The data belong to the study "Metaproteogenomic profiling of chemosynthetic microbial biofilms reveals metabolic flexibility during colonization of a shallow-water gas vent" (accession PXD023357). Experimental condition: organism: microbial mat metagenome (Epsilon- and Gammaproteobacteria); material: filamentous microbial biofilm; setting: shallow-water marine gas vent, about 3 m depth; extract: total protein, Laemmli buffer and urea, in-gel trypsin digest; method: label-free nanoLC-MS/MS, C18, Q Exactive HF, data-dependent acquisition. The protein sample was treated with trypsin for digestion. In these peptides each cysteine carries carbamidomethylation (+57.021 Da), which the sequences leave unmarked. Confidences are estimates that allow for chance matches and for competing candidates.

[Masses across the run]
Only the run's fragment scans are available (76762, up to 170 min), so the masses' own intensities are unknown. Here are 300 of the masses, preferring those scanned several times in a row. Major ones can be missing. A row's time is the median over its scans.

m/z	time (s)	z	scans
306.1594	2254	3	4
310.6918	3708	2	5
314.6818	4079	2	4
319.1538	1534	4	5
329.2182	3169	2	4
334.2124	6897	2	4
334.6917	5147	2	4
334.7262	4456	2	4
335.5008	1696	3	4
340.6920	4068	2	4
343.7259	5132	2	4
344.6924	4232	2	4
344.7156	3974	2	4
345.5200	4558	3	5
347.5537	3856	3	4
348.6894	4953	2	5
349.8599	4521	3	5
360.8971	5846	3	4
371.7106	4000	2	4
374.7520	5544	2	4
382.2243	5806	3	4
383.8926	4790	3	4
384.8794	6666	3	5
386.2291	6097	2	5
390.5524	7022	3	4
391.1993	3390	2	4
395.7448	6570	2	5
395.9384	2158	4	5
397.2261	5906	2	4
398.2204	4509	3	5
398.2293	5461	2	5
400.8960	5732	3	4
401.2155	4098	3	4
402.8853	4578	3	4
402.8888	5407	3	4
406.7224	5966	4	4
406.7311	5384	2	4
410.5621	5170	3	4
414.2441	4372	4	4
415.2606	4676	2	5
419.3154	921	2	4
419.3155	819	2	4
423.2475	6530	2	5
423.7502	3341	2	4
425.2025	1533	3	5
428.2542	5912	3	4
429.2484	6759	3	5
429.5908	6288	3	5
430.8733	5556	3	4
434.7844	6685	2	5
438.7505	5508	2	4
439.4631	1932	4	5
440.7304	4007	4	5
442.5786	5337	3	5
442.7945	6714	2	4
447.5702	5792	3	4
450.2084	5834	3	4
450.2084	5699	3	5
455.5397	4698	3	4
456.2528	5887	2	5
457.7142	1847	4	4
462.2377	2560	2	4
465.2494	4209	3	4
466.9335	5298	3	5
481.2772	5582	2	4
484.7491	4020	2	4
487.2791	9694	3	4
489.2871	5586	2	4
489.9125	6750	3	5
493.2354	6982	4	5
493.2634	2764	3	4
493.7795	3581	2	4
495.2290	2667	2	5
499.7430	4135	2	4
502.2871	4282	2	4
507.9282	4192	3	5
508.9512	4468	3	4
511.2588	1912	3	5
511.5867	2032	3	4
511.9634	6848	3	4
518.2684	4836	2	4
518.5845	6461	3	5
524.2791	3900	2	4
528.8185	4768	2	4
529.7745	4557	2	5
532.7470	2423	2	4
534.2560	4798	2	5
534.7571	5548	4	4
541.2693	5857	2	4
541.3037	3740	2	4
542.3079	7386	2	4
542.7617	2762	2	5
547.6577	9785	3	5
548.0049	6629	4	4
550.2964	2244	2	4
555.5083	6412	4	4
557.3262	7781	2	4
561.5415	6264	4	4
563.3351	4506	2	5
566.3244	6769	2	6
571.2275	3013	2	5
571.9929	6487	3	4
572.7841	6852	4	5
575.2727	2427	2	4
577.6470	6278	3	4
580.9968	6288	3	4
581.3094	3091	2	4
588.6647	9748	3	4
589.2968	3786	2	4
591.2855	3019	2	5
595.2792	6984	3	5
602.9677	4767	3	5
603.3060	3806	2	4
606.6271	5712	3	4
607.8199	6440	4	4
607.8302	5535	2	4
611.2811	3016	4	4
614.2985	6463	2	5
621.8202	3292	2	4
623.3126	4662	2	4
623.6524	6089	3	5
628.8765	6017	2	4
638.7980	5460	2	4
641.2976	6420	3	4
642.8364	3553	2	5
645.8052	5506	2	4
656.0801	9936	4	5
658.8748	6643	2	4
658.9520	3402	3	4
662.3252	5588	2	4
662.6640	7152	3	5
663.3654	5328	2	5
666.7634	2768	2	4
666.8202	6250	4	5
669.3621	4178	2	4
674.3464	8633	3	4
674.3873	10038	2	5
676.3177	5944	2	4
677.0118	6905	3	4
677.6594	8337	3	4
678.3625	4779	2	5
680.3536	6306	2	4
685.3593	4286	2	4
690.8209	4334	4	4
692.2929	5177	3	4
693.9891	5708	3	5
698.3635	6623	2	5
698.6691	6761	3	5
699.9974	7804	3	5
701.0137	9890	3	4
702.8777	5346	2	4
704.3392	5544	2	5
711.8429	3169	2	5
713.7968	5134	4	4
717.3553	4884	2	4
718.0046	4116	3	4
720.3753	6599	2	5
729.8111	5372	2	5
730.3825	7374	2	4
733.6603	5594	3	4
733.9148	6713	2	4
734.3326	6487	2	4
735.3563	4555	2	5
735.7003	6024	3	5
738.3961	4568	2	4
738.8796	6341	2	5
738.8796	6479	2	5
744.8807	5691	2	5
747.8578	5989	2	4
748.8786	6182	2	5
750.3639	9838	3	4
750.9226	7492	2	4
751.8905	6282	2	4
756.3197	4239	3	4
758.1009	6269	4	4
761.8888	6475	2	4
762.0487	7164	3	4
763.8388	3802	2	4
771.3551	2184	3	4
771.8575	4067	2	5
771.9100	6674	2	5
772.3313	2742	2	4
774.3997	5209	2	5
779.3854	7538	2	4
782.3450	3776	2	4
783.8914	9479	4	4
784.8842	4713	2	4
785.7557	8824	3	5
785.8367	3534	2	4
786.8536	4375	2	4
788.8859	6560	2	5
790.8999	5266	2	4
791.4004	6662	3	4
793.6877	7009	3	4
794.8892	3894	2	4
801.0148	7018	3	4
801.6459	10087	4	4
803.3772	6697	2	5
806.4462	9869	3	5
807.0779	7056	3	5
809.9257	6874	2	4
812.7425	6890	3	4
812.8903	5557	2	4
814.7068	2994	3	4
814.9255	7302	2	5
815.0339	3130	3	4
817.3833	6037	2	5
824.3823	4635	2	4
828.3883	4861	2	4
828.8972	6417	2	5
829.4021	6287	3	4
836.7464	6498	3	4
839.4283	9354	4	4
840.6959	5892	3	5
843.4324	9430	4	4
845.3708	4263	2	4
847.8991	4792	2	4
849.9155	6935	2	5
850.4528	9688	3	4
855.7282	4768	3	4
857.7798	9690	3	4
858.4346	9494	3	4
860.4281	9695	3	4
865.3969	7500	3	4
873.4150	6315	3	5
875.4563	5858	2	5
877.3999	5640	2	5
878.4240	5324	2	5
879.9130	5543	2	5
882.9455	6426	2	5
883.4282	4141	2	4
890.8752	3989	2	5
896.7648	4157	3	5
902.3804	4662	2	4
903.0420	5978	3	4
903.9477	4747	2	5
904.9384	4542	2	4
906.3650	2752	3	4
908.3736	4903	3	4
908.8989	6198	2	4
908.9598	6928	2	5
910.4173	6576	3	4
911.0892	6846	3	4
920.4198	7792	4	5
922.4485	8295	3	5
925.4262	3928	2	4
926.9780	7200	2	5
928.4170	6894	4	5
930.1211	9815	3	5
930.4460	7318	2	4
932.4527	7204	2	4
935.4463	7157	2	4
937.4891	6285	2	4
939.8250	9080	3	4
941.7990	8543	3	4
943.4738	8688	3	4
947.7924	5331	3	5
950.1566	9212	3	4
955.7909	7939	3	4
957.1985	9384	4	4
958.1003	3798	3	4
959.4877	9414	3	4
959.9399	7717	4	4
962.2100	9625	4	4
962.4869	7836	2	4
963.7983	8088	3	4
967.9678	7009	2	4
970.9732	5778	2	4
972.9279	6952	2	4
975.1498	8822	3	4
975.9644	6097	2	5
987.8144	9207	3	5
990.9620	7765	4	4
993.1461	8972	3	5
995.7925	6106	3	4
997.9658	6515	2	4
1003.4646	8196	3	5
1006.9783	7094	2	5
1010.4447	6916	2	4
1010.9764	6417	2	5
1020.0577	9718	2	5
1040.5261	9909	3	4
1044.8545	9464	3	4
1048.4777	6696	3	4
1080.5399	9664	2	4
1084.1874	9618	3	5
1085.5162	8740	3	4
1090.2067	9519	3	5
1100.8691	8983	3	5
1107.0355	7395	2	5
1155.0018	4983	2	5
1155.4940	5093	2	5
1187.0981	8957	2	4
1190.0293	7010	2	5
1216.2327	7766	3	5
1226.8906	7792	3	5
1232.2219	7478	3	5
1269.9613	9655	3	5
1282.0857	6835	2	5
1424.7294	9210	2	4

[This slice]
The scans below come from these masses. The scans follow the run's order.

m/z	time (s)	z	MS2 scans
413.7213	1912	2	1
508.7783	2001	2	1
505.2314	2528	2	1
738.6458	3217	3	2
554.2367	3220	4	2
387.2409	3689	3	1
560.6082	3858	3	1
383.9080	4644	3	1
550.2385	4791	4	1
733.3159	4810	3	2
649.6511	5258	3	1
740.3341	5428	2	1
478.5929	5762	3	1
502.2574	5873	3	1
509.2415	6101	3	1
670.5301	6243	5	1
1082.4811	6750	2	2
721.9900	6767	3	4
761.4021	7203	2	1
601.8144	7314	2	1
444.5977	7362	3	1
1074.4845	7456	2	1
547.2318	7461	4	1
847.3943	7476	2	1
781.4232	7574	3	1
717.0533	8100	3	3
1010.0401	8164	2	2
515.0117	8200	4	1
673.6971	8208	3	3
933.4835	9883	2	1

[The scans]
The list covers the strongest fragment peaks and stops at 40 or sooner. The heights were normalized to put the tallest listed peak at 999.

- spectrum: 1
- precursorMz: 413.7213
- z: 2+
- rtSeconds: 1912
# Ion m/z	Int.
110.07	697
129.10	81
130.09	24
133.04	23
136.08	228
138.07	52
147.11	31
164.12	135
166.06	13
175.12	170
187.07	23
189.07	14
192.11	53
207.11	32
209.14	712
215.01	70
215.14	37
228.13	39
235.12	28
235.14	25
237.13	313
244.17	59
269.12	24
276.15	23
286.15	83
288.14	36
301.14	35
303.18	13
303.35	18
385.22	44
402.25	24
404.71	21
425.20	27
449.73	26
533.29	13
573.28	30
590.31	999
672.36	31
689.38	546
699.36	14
Leading candidate: HVGMVQR [very strong, 99%]
Fragment annotation:
110.07,Imm-H
175.12,y1+
189.07,int GM
209.14,a2+
228.13,int VQ
237.13,b2+
276.15,b3-H2O+
286.15,y2-NH3+
288.14,int VGM
303.18,y2+
385.22,y3-NH3+
402.25,y3+
404.71,prec-H2O++
425.20,b4+
533.29,y4+
573.28,y5-NH3+
590.31,y5+
689.38,y6+

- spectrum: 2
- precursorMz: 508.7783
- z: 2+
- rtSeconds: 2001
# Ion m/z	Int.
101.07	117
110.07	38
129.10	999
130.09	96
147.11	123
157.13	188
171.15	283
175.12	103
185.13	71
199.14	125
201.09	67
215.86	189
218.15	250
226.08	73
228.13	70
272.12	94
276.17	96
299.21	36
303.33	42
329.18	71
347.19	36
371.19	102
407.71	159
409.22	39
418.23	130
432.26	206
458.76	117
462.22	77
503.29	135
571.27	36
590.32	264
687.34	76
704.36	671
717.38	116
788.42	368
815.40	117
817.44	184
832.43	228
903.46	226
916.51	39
Leading candidate: IAQNSAGVTR [very strong, 99%]
Fragment annotation:
101.07,Imm-Q
157.13,a2+
175.12,y1+
185.13,b2+
228.13,int AGV
276.17,y2+
329.18,int AGVT
407.71,y8-H2O++
409.22,b4-H2O+
432.26,y4+
503.29,y5+
590.32,y6+
687.34,y7-NH3+
704.36,y7+
815.40,y8-NH3+
832.43,y8+
903.46,y9+
Further peaks fit a co-eluting peptide: VKAEAVAEAK, charge 2, m/z 508.29; its peaks: y1+ 147.11, y2+ 218.15, b3+ 299.21, y3+ 347.19, y4+ 418.23, y7+ 717.38, y8+ 788.42, y9+ 916.51

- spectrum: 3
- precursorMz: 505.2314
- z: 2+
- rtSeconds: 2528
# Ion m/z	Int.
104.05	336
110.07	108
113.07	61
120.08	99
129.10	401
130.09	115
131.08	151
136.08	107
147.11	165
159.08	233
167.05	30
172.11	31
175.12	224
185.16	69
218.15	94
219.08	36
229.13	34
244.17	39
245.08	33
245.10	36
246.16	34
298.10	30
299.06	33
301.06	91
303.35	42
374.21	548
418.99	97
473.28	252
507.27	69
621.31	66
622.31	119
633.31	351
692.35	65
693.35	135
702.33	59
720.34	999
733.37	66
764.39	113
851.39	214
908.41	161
Leading candidate: TGMSCVGAAR [very strong, 99%]
Fragment annotation:
104.05,Imm-M
131.08,a2+
159.08,b2+
175.12,y1+
219.08,int MS
229.13,y2-NH3+
246.16,y2+
374.21,y4+
473.28,y5+
633.31,y6+
702.33,y7-H2O+
720.34,y7+
851.39,y8+
908.41,y9+

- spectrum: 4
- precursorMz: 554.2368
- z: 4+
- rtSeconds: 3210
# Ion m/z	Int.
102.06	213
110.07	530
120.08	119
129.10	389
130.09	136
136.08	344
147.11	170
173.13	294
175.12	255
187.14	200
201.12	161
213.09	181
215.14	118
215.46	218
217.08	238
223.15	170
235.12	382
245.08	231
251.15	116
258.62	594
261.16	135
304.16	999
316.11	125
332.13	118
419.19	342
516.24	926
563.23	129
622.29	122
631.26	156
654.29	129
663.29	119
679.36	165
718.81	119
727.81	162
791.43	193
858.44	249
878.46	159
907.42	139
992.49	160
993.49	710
Leading candidate: HPDIEDM[Oxidation]RDISEEDPDER [very strong, 99%]
Fragment annotation:
102.06,Imm-E
110.07,Imm-H
173.13,int IS-CO
175.12,y1+
201.12,int IS
213.09,int PD
217.08,int SE
235.12,b2+
245.08,int ED
258.62,y4++
304.16,y2+
332.13,b3-H2O+
419.19,y3+
516.24,y4+
563.23,b9++
631.26,y5+
654.29,b11-H2O++
663.29,b11++
718.81,b12-H2O++
727.81,b12++

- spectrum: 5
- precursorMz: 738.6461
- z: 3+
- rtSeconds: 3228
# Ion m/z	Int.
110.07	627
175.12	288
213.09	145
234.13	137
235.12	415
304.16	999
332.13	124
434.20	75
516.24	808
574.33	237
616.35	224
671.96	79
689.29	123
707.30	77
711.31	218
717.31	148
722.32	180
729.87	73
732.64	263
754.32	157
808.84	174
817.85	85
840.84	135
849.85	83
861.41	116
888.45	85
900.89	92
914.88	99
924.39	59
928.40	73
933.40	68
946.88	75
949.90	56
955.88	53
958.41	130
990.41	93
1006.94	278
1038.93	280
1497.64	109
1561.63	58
The same neutral mass as scan 4, in a different charge state and at about the same time. Shared peaks include scan 4's b2+, y1+, y2+ and y4+.
Leading candidate: HPDIEDM[Oxidation]RDISEEDPDER [strong, 90%]
Fragment annotation:
110.07,Imm-H
175.12,y1+
213.09,int PD
235.12,b2+
304.16,y2+
332.13,b3-H2O+
516.24,y4+
689.29,b6-H2O+
707.30,b6+
717.31,prec-CH4SO+++
722.32,y12-CH4SO++
732.64,prec-H2O+++
754.32,y12++
840.84,b14-H2O++
849.85,b14++
924.39,y15-NH3++
946.88,b16-H2O++
955.88,b16++
958.41,y16-CH4SO++
990.41,y16++
1006.94,y17-CH4SO++
1038.93,y17++

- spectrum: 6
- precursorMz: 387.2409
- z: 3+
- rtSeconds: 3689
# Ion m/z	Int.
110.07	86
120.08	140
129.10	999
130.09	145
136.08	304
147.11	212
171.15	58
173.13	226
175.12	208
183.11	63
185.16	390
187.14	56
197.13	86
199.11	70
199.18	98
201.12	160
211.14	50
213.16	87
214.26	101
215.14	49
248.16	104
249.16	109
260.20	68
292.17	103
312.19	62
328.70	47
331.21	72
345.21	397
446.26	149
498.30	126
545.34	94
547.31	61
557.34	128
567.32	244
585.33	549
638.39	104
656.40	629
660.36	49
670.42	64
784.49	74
Leading candidate: VLYKPITPTK [weak, 50%]; else VLYKPLTPTK [weak, 50%]
Fragment annotation for the leading candidate:
129.10,y1-H2O+
130.09,y1-NH3+
136.08,Imm-Y
147.11,y1+
185.16,a2+
187.14,int IT-CO
197.13,int IT-H2O
199.11,int TP
211.14,int PI
213.16,b2+
215.14,int IT
248.16,y2+
292.17,int YK
312.19,int PIT
328.70,y6++
345.21,y3+
446.26,y4+
498.30,b9-H2O++
638.39,y6-H2O+
656.40,y6+
784.49,y7+

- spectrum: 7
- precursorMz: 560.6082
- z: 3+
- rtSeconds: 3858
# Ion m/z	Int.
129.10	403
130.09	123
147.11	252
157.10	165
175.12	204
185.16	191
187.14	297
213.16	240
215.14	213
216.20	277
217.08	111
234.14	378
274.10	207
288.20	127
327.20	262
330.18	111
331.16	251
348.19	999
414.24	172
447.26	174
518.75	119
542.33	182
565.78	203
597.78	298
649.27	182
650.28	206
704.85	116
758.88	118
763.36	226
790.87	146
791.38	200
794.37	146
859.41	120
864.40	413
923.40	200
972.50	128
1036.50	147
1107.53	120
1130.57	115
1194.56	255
Leading candidate: VGDTISAIECRPM[Oxidation]SK [very strong, 99%]
Fragment annotation:
129.10,a2+
130.09,y1-NH3+
147.11,y1+
157.10,b2+
234.14,y2+
274.10,int GDT
414.24,y4-CH4SO+
518.75,y8++
565.78,y10-CH4SO++
597.78,y10++
704.85,y12++
758.88,y14-CH4SO++
790.87,y14++
791.38,y14++ M+1
794.37,y6+
859.41,y7-CH4SO+
923.40,y7+
972.50,y8-CH4SO+
1036.50,y8+
1107.53,y9+
1130.57,y10-CH4SO+
1194.56,y10+

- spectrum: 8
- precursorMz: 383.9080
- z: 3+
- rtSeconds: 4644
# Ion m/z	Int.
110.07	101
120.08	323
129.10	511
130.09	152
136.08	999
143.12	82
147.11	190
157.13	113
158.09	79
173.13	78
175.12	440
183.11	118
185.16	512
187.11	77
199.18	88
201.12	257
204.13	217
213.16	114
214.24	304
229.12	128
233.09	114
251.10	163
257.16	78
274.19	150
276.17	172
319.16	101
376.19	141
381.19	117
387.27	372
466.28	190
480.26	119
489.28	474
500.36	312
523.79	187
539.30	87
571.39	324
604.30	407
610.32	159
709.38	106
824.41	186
Leading candidate: KHDVVALIVR [very strong, 99%]
Fragment annotation:
110.07,Imm-H
158.09,y1-NH3+
175.12,y1+
257.16,y2-NH3+
274.19,y2+
381.19,b3+
387.27,y3+
480.26,b4+
500.36,y4+
571.39,y5+

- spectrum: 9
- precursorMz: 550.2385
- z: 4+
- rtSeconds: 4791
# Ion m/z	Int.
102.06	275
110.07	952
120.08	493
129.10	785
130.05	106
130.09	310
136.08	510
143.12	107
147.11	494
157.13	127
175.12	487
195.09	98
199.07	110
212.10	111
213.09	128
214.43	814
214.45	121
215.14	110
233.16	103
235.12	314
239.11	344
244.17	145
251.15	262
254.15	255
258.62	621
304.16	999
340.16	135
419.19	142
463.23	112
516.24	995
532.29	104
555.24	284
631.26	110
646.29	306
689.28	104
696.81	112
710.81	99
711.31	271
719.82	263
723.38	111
Against scan 5, the neutral mass is about 15.99 Da lighter. The peaks in common include that scan's b2+, y1+, y2+ and y4+.
Leading candidate: HPDIEDMRDISEEDPDER [very strong, 99%]
Fragment annotation:
102.06,Imm-E
110.07,Imm-H
175.12,y1+
213.09,int PD
235.12,b2+
258.62,y4++
304.16,y2+
419.19,y3+
463.23,b4+
516.24,y4+
555.24,b9++
631.26,y5+
646.29,b11-H2O++
689.28,b6-H2O+
710.81,b12-H2O++
719.82,b12++

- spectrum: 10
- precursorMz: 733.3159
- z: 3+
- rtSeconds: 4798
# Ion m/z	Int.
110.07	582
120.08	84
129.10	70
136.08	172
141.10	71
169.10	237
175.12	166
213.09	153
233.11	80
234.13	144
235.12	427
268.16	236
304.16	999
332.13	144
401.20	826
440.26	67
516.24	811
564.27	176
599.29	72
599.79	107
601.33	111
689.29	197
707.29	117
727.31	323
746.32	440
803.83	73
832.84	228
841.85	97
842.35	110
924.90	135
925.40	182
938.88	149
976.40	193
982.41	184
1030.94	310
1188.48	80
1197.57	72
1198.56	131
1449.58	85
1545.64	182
The same neutral mass as scan 9, in a different charge state and at about the same time. The peaks in common include that scan's b2+, y1+, y2+ and y4+.
Leading candidate: HPDIEDMRDISEEDPDER [very strong, 99%]
Fragment annotation:
110.07,Imm-H
175.12,y1+
213.09,int PD
235.12,b2+
304.16,y2+
332.13,b3-H2O+
516.24,y4+
689.29,b6-H2O+
707.29,b6+
727.31,prec-H2O+++
746.32,y12++
803.83,y13++
832.84,b14-H2O++
841.85,b14++
842.35,b14++ M+1
924.90,y15++
925.40,y15++ M+1
938.88,b16-H2O++
982.41,y16++
1030.94,y17++

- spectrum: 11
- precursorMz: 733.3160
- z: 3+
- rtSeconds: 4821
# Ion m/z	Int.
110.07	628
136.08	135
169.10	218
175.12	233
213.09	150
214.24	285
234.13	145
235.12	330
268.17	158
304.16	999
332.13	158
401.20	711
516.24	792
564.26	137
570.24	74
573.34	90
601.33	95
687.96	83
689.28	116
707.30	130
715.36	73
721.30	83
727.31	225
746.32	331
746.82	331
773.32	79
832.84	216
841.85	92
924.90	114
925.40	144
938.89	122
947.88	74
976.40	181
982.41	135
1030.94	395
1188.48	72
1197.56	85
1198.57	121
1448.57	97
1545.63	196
The same precursor as scan 10 and at about the same time. The peaks in common include that scan's b14++, y1+, y2+, y4+, y12++, y15++, y16++ and y17++.
Leading candidate: HPDIEDMRDISEEDPDER [strong, 90%]
Fragment annotation:
110.07,Imm-H
175.12,y1+
213.09,int PD
235.12,b2+
304.16,y2+
332.13,b3-H2O+
516.24,y4+
570.24,int PDIED
689.28,b6-H2O+
707.30,b6+
727.31,prec-H2O+++
746.32,y12++
746.82,y12++ M+1
832.84,b14-H2O++
841.85,b14++
924.90,y15++
925.40,y15++ M+1
938.89,b16-H2O++
947.88,b16++
982.41,y16++
1030.94,y17++

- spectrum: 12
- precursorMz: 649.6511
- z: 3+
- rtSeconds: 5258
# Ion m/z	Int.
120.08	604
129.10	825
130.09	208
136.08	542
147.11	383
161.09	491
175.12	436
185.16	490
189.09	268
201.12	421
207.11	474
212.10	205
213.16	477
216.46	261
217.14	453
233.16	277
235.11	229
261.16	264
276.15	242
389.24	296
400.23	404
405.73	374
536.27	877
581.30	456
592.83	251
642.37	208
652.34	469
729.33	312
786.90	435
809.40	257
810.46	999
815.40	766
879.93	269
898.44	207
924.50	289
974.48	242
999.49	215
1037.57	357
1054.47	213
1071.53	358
Leading candidate: TSGECDLFLNPANKPQR [very strong, 99%]
Fragment annotation:
120.08,Imm-F
161.09,a2+
175.12,y1+
189.09,b2+
400.23,y3+
405.73,y7++
592.83,y10++
642.37,y5+
786.90,y13++
810.46,y7+
879.93,y15++
924.50,y8+
1037.57,y9+

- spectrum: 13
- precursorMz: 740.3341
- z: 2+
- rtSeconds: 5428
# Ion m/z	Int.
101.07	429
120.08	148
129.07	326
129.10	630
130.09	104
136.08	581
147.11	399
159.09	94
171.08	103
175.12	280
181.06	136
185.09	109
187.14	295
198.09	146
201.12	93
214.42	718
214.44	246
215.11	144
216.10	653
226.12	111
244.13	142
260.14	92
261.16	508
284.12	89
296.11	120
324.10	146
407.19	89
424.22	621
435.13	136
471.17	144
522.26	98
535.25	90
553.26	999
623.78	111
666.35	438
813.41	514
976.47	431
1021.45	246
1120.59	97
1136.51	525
Leading candidate: GASQCYFIEYNK [very strong, 99%]
Fragment annotation:
101.07,a2+
120.08,Imm-F
129.07,b2+
129.10,y1-H2O+
130.09,y1-NH3+
136.08,Imm-Y
147.11,y1+
198.09,b3-H2O+
216.10,b3+
244.13,y2-NH3+
261.16,y2+
296.11,int CY-CO
324.10,int CY
407.19,y3-NH3+
424.22,y3+
471.17,int CYF
535.25,y4-H2O+
553.26,y4+
623.78,y9-H2O++
666.35,y5+
813.41,y6+
976.47,y7+
1136.51,y8+

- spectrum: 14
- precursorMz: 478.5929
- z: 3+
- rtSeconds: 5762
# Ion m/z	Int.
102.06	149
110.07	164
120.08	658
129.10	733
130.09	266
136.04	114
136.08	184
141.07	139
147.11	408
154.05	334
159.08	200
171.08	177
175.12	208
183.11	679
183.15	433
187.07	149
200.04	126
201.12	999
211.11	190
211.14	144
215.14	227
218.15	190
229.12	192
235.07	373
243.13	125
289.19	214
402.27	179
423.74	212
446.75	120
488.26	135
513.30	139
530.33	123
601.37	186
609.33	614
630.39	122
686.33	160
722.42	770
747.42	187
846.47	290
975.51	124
Leading candidate: GEIKEEFAQLAAK [very strong, 99%]
Fragment annotation:
102.06,Imm-E
120.08,Imm-F
129.10,y1-H2O+
130.09,y1-NH3+
147.11,y1+
159.08,a2+
187.07,b2+
201.12,y2-NH3+
218.15,y2+
289.19,y3+
402.27,y4+
513.30,y5-NH3+
530.33,y5+
601.37,y6+
686.33,b6+

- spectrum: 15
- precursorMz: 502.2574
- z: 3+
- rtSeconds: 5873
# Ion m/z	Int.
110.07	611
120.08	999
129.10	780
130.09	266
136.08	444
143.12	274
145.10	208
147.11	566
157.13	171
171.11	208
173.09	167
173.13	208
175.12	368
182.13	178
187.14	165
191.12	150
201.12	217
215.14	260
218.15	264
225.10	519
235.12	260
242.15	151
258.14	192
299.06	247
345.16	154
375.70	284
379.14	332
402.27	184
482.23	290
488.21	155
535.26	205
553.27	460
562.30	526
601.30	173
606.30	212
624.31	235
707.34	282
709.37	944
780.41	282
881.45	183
Leading candidate: SHTGVAATAFCALAK [very strong, 99%]
Fragment annotation:
110.07,Imm-H
120.08,Imm-F
129.10,y1-H2O+
130.09,y1-NH3+
143.12,int VA-CO
145.10,int AT-CO
147.11,y1+
171.11,int VA
173.09,int AT
201.12,y2-NH3+
218.15,y2+
225.10,b2+
242.15,int VAA
258.14,int TGV
345.16,int CAL
379.14,int AFC
402.27,y4+
482.23,b5+
535.26,b6-H2O+
553.27,b6+
562.30,y5+
606.30,b7-H2O+
624.31,b7+
707.34,b8-H2O+
709.37,y6+
780.41,y7+
881.45,y8+

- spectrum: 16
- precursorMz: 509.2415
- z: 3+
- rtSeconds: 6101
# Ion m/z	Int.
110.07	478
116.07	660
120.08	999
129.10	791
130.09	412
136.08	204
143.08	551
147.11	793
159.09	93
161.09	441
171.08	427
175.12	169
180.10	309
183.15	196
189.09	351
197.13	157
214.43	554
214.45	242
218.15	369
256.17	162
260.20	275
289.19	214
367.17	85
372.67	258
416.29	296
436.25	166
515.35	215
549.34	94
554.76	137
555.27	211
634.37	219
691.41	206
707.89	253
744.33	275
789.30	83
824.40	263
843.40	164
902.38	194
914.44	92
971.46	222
Leading candidate: STAGTHFCDIFAAK [very strong, 99%]
Fragment annotation:
110.07,Imm-H
120.08,Imm-F
129.10,y1-H2O+
130.09,y1-NH3+
143.08,int AA
147.11,y1+
161.09,a2+
171.08,b2-H2O+
189.09,b2+
218.15,y2+
289.19,y3+
367.17,int AGTH
436.25,y4+
549.34,y5+
554.76,y9++
824.40,y7+
971.46,y8+
Further peaks fit a co-eluting peptide: LM[Oxidation]DRPDVAVVGVIK, charge 3, m/z 509.96; its peaks: y2+ 260.20, y4+ 416.29, y5+ 515.35, b6+ 744.33, b7+ 843.40, b8+ 914.44

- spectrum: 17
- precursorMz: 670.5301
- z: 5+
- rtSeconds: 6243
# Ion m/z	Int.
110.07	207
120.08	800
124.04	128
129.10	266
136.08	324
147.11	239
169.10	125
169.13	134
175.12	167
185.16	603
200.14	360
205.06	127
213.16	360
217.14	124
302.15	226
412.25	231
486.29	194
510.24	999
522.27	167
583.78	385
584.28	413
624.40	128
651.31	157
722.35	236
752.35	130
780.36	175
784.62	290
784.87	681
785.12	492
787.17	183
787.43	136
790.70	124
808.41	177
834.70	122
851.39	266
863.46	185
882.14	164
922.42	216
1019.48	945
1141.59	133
Leading candidate: IVLGDHVLMDGGTGCVHTAPGHGEDDYKVGLK via the M+1 peak [weak, 40%]
Fragment annotation:
110.07,Imm-H
129.10,y1-H2O+
136.08,Imm-Y
147.11,y1+
185.16,a2+
213.16,b2+
752.35,y22+++
790.70,y23+++

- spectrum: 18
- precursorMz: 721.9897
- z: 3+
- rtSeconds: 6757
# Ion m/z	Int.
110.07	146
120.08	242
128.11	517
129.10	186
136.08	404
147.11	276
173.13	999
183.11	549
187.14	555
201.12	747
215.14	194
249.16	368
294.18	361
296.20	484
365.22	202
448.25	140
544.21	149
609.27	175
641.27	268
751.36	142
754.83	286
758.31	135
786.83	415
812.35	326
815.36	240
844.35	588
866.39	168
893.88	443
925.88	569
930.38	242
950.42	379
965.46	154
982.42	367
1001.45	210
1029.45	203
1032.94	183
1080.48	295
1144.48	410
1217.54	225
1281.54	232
Leading candidate: VTLYDGSFHDVDSSEM[Oxidation]AFK [very strong, 99%]
Fragment annotation:
110.07,Imm-H
120.08,Imm-F
129.10,y1-H2O+
136.08,Imm-Y
147.11,y1+
173.13,a2+
183.11,y3++
187.14,int TL-CO
201.12,b2+
215.14,int TL
294.18,y2+
296.20,b3-H2O+
365.22,y3+
448.25,y4-CH4SO+
609.27,y11-CH4SO++
641.27,y11++
751.36,y7-CH4SO+
754.83,y14-CH4SO++
786.83,y14++
812.35,y15-CH4SO++
815.36,y7+
844.35,y15++
866.39,y8-CH4SO+
893.88,y16-CH4SO++
925.88,y16++
930.38,y8+
950.42,y17-CH4SO++
965.46,y9-CH4SO+
982.42,y17++
1029.45,y9+
1032.94,y18++
1080.48,y10-CH4SO+
1144.48,y10+
1217.54,y11-CH4SO+
1281.54,y11+

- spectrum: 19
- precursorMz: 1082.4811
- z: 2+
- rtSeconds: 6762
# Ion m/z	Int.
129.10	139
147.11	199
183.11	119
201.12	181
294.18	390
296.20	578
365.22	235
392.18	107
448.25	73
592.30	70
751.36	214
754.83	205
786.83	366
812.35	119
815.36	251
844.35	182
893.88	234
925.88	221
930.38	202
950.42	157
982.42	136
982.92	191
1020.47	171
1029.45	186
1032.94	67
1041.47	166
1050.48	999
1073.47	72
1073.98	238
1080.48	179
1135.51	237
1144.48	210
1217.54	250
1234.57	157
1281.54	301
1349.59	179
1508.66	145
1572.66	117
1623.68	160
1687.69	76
The same neutral mass as scan 18, at another charge and at about the same time. Recurring here: that scan's y9+, y10+, y11+, y14++, y15++, y16++, y17++ and y18++.
Leading candidate: VTLYDGSFHDVDSSEM[Oxidation]AFK [very strong, 99%]
Fragment annotation:
129.10,y1-H2O+
147.11,y1+
183.11,b2-H2O+
201.12,b2+
294.18,y2+
296.20,b3-H2O+
365.22,y3+
392.18,int LYD
448.25,y4-CH4SO+
592.30,b5+
751.36,y7-CH4SO+
754.83,y14-CH4SO++
786.83,y14++
812.35,y15-CH4SO++
815.36,y7+
844.35,y15++
893.88,y16-CH4SO++
925.88,y16++
930.38,y8+
950.42,y17-CH4SO++
982.42,y17++
982.92,y17++ M+1
1020.47,b9+
1029.45,y9+
1032.94,y18++
1050.48,prec-CH4SO++
1073.47,prec-H2O++
1080.48,y10-CH4SO+
1135.51,b10+
1144.48,y10+
1217.54,y11-CH4SO+
1234.57,b11+
1281.54,y11+
1349.59,b12+
1508.66,y14-CH4SO+
1572.66,y14+
1623.68,y15-CH4SO+
1687.69,y15+

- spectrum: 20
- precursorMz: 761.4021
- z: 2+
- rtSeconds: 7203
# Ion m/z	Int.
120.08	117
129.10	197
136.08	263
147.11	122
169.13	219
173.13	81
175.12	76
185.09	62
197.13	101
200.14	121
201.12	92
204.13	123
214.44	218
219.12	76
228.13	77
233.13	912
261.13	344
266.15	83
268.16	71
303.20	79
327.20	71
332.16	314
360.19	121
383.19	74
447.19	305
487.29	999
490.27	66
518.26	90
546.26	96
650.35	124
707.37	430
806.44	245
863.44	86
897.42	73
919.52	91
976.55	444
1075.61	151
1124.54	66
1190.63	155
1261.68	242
Leading candidate: M[Oxidation]IADVGLVGYPSVGK [very strong, 99%]
Fragment annotation:
129.10,y1-H2O+
136.08,Imm-Y
147.11,y1+
185.09,int PS
197.13,b2-CH4SO+
204.13,y2+
233.13,a2+
261.13,b2+
268.16,b3-CH4SO+
303.20,y3+
327.20,int GLVG
332.16,b3+
383.19,b4-CH4SO+
447.19,b4+
487.29,y5+
518.26,a5+
546.26,b5+
650.35,y6+
707.37,y7+
806.44,y8+
919.52,y9+
976.55,y10+
1075.61,y11+
1190.63,y12+
1261.68,y13+

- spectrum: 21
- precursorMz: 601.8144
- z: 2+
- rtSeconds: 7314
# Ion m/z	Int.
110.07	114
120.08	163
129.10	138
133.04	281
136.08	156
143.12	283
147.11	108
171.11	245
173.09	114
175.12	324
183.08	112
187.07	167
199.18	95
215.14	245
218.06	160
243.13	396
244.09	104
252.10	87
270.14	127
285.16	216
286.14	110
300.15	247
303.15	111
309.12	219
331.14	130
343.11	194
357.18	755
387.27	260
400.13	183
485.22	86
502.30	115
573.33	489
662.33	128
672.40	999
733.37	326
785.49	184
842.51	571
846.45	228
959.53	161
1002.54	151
Leading candidate: EACGIVADLVR [very strong, 99%]
Fragment annotation:
133.04,Imm-C(cam)
173.09,a2+
175.12,y1+
183.08,b2-H2O+
286.14,int VAD
300.15,int ADL
331.14,int CGI
343.11,b3-H2O+
387.27,y3+
400.13,b4-H2O+
502.30,y4+
573.33,y5+
672.40,y6+
785.49,y7+
842.51,y8+
1002.54,y9+

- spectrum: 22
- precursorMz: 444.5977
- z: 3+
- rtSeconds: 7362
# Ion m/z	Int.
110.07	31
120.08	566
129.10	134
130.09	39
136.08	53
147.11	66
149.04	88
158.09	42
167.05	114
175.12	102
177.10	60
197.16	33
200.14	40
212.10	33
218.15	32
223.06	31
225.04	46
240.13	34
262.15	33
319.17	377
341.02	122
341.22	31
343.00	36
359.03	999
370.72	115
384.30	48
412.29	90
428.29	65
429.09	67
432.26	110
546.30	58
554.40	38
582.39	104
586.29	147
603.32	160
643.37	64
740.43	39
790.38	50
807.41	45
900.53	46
Leading candidate: KLGIIGFGNIGSR [very strong, 99%]
Fragment annotation:
120.08,Imm-F
158.09,y1-NH3+
175.12,y1+
262.15,y2+
319.17,y3+
341.22,int GIIG
384.30,a4+
412.29,b4+
432.26,y4+
546.30,y5+
554.40,a6+
582.39,b6+
586.29,y6-NH3+
603.32,y6+
790.38,y8-NH3+
807.41,y8+
900.53,b9+

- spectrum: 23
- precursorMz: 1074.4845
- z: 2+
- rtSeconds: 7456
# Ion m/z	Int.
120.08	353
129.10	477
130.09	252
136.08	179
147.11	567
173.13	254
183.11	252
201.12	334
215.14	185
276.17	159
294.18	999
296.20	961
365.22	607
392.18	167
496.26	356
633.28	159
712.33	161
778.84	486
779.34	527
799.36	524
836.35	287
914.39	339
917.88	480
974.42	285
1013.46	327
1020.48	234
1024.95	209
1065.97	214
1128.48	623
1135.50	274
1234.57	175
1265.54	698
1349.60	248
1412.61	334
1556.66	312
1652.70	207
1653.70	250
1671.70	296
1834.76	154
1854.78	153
Compared with scan 18, the neutral mass is about 15.99 Da lighter. Recurring here: that scan's b2+, y1+, y2+ and y3+. Shifted by that mass: scan 18's y7+ to 799.36, y8+ to 914.39, y9+ to 1013.46, y10+ to 1128.48, y11+ to 1265.54.
Leading candidate: VTLYDGSFHDVDSSEMAFK [very strong, 99%]
Fragment annotation:
120.08,Imm-F
129.10,y1-H2O+
130.09,y1-NH3+
136.08,Imm-Y
147.11,y1+
173.13,a2+
183.11,b2-H2O+
201.12,b2+
215.14,int TL
276.17,y2-H2O+
294.18,y2+
296.20,b3-H2O+
365.22,y3+
392.18,int LYD
496.26,y4+
633.28,y11++
712.33,y6+
778.84,y14++
779.34,y14++ M+1
799.36,y7+
836.35,y15++
914.39,y8+
917.88,y16++
974.42,y17++
1013.46,y9+
1020.48,b9+
1024.95,y18++
1065.97,prec-NH3++
1128.48,y10+
1135.50,b10+
1234.57,b11+
1265.54,y11+
1349.60,b12+
1412.61,y12+
1556.66,y14+
1652.70,b15+
1653.70,b15+ M+1
1671.70,y15+
1834.76,y16+
1854.78,b17+

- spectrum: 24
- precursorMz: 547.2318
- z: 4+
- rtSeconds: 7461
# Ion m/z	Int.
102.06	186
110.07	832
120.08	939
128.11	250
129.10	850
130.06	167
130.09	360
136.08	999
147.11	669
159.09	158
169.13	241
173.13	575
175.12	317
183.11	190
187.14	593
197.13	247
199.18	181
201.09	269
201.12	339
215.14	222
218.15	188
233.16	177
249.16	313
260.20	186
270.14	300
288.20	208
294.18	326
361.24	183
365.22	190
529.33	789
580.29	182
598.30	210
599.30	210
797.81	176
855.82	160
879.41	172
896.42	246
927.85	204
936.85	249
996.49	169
Leading candidate: VTLYDGSFHDVDSSEMAFK + a calcium ion in place of two protons (+37.947 Da) (site open) [weak, 40%]
Fragment annotation:
102.06,Imm-E
110.07,Imm-H
120.08,Imm-F
129.10,y1-H2O+
130.09,y1-NH3+
136.08,Imm-Y
147.11,y1+
173.13,a2+
183.11,y3++
187.14,int TL-CO
197.13,int TL-H2O
201.12,b2+
215.14,int TL
294.18,y2+
365.22,y3+
797.81,y14++
927.85,y16-H2O++
936.85,y16++

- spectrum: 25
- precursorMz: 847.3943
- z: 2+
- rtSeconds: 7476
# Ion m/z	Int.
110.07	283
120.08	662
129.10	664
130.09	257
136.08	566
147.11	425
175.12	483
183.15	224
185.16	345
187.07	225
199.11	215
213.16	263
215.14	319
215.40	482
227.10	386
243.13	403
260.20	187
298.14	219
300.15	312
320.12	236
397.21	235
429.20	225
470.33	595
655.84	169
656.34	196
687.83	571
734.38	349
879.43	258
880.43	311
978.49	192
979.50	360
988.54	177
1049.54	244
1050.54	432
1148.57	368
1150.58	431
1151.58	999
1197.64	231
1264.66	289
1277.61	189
Leading candidate: FGDPECEELM[Oxidation]PLIK [very strong, 99%]
Fragment annotation:
120.08,Imm-F
129.10,y1-H2O+
130.09,y1-NH3+
147.11,y1+
260.20,y2+
320.12,b3+
470.33,y4+
655.84,y11-CH4SO++
656.34,y11-CH4SO++ M+1
687.83,y11++
988.54,y8+
1148.57,y9+
1277.61,y10+

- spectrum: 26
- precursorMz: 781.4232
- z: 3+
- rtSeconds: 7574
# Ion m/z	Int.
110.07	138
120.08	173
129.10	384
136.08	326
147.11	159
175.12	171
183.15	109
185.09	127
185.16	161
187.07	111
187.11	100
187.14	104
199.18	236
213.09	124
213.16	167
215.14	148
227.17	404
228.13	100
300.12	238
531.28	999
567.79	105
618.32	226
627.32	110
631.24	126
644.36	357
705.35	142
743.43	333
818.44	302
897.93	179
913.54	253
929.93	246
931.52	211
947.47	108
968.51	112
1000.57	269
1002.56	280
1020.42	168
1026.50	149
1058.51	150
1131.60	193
Leading candidate: unassigned

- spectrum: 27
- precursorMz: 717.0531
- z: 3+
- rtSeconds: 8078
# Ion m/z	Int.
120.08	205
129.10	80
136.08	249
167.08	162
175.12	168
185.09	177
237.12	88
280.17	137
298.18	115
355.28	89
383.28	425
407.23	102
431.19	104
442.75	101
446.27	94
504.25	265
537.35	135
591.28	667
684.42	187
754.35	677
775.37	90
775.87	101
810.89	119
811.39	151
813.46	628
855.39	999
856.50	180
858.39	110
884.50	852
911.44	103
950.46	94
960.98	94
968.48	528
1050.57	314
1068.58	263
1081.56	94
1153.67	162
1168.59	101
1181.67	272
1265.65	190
Leading candidate: RLIPGFEAPSILTYSSQNR [very strong, 99%]
Fragment annotation:
120.08,Imm-F
136.08,Imm-Y
167.08,int PS-H2O
175.12,y1+
185.09,int PS
280.17,int PSI-H2O
298.18,int PSI
355.28,a3+
383.28,b3+
407.23,b7++
431.19,int PGFE
442.75,b8++
504.25,y4+
537.35,b5+
591.28,y5+
684.42,b6+
754.35,y6+
813.46,b7+
855.39,y7+
856.50,a8+
884.50,b8+
950.46,y8-H2O+
968.48,y8+
1050.57,b10-H2O+
1068.58,b10+
1081.56,y9+
1153.67,a11+
1168.59,y10+
1181.67,b11+
1265.65,y11+

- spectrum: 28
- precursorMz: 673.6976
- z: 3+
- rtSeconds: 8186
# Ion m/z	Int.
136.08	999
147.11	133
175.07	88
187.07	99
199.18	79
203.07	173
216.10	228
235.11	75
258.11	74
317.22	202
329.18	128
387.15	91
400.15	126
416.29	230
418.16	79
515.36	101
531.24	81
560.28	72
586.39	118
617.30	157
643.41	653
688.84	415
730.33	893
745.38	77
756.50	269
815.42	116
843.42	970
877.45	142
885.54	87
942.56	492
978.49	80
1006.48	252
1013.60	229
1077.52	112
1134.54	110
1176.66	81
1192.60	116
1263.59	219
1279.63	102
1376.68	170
Leading candidate: REEVSEIYAGEIGAVVGLK [very strong, 99%]
Fragment annotation:
136.08,Imm-Y
147.11,y1+
187.07,int GE
235.11,int YA
258.11,int AGE
317.22,y3+
416.29,y4+
515.36,y5+
586.39,y6+
643.41,y7+
688.84,b12++
730.33,b6+
756.50,y8+
815.42,a7+
843.42,b7+
885.54,y9+
942.56,y10+
978.49,a8+
1006.48,b8+
1013.60,y11+
1077.52,b9+
1134.54,b10+
1176.66,y12+
1263.59,b11+

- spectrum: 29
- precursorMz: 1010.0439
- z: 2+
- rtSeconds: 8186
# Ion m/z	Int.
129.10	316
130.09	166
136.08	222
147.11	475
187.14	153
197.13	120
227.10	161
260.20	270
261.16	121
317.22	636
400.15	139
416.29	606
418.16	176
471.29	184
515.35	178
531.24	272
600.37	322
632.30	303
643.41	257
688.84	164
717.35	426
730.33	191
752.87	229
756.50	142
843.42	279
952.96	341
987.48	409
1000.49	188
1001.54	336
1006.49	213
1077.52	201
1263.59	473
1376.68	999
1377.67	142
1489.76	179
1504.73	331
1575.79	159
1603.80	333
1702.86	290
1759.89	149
Same neutral mass as scan 28, in a different charge state and at about the same time. The peaks in common include scan 28's b11+, b12++, y1+, y3+, y4+, y5+, y7+ and y8+.
Leading candidate: REEVSEIYAGEIGAVVGLK [very strong, 99%]
Fragment annotation:
129.10,y1-H2O+
130.09,y1-NH3+
136.08,Imm-Y
147.11,y1+
260.20,y2+
317.22,y3+
416.29,y4+
515.35,y5+
632.30,b11++
643.41,y7+
688.84,b12++
717.35,b13++
730.33,b6+
752.87,b14++
756.50,y8+
843.42,b7+
1006.49,b8+
1077.52,b9+
1263.59,b11+
1504.73,b14+
1575.79,a15+
1603.80,b15+
1702.86,b16+
1759.89,b17+

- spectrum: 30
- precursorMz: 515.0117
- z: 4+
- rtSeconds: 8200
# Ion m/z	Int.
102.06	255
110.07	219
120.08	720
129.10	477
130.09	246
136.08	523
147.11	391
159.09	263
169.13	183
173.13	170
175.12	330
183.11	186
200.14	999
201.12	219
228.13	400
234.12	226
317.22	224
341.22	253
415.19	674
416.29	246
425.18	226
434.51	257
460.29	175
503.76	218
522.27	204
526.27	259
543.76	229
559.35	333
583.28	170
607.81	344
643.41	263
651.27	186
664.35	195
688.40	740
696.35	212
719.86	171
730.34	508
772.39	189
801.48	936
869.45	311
Against scan 29, the neutral mass is about 37.94 Da heavier. Recurring here: that scan's b6+, y1+, y3+, y4+ and y7+. Moved by the same mass, divided by the ion's charge: scan 29's b11++ to 651.27.
Leading candidate: REEVSEIYAGEIGAVVGLK and a calcium ion in place of two protons (+37.947 Da), position not fixed by the fragments [strong, 90%]
Fragment annotation:
102.06,Imm-E
129.10,y1-H2O+
130.09,y1-NH3+
136.08,Imm-Y
147.11,y1+
228.13,int GAV
317.22,y3+
341.22,int IGAV
415.19,b3+
416.29,y4+
526.27,y11++
583.28,b5-H2O+
607.81,y12++
643.41,y7+
651.27,b11++
664.35,y13++
719.86,y14-H2O++
730.34,b6+
772.39,y15++

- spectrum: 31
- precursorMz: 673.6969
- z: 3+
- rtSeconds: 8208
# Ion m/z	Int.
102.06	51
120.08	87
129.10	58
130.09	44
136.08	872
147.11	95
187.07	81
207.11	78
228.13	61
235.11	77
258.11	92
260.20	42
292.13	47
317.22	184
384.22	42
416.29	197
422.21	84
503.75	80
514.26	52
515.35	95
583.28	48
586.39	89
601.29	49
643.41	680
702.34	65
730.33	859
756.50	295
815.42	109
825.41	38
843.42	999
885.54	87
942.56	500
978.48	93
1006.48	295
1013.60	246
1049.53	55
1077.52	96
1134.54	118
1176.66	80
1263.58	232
Same precursor as scan 28 and at about the same time. Recurring here: scan 28's y5+, y6+, y7+, y8+, y9+, y10+, y11+ and y12+.
Leading candidate: REEVSEIYAGEIGAVVGLK [very strong, 99%]
Fragment annotation:
102.06,Imm-E
129.10,y1-H2O+
130.09,y1-NH3+
136.08,Imm-Y
147.11,y1+
187.07,int GE
207.11,int YA-CO
228.13,int GAV
235.11,int YA
258.11,int AGE
260.20,y2+
292.13,int YAG
317.22,y3+
416.29,y4+
422.21,b7++
503.75,b8++
514.26,b4+
515.35,y5+
583.28,b5-H2O+
586.39,y6+
601.29,b5+
643.41,y7+
702.34,a6+
730.33,b6+
756.50,y8+
815.42,a7+
825.41,b7-H2O+
843.42,b7+
885.54,y9+
942.56,y10+
978.48,a8+
1006.48,b8+
1013.60,y11+
1049.53,a9+
1077.52,b9+
1134.54,b10+
1176.66,y12+
1263.58,b11+

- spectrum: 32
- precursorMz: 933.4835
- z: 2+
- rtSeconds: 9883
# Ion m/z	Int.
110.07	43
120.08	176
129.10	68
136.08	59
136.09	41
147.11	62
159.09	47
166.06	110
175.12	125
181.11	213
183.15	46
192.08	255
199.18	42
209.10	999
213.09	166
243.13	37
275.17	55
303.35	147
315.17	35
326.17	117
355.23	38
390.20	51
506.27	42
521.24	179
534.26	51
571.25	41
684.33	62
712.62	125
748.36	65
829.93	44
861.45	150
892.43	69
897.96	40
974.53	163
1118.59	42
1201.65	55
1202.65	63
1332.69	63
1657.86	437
Leading candidate: AHPDIMNILLQVMDGAK [very strong, 99%]
Fragment annotation:
110.07,Imm-H
129.10,y1-H2O+
147.11,y1+
181.11,a2+
209.10,b2+
213.09,int PD
275.17,y3+
326.17,int PDI
355.23,int LLQ
390.20,y4+
506.27,a5+
521.24,y5+
534.26,b5+
571.25,int PDIMN
684.33,int PDIMNI
748.36,y7+
861.45,y8+
892.43,b8+
897.96,y16++
974.53,y9+
1118.59,b10+
1201.65,y11+
1202.65,y11+ M+1
1332.69,y12+
1657.86,y15+

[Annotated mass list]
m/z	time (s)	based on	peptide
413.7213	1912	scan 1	HVGMVQR
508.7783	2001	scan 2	IAQNSAGVTR
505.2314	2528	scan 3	TGMSCVGAAR
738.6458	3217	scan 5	HPDIEDM[Oxidation]RDISEEDPDER
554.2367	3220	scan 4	HPDIEDM[Oxidation]RDISEEDPDER
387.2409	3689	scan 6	VLYKPITPTK (I or L uncertain)
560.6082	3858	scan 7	VGDTISAIECRPM[Oxidation]SK
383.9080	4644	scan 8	KHDVVALIVR
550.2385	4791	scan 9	HPDIEDMRDISEEDPDER
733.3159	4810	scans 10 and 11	HPDIEDMRDISEEDPDER
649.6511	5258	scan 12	TSGECDLFLNPANKPQR
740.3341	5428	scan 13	GASQCYFIEYNK
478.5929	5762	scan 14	GEIKEEFAQLAAK
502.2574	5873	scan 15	SHTGVAATAFCALAK
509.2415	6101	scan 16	STAGTHFCDIFAAK
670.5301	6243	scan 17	IVLGDHVLMDGGTGCVHTAPGHGEDDYKVGLK via the M+1 peak (only a guess)
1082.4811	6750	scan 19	VTLYDGSFHDVDSSEM[Oxidation]AFK
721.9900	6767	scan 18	VTLYDGSFHDVDSSEM[Oxidation]AFK
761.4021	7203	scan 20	M[Oxidation]IADVGLVGYPSVGK
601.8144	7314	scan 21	EACGIVADLVR
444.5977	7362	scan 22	KLGIIGFGNIGSR
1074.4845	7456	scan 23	VTLYDGSFHDVDSSEMAFK
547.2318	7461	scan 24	VTLYDGSFHDVDSSEMAFK + a calcium ion in place of two protons (+37.947 Da) (site open) (only a guess)
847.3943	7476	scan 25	FGDPECEELM[Oxidation]PLIK
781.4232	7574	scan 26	not assigned
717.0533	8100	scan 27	RLIPGFEAPSILTYSSQNR
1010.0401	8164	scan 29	REEVSEIYAGEIGAVVGLK
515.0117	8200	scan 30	REEVSEIYAGEIGAVVGLK and a calcium ion in place of two protons (+37.947 Da), position not fixed by the fragments
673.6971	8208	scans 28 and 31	REEVSEIYAGEIGAVVGLK
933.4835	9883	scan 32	AHPDIMNILLQVMDGAK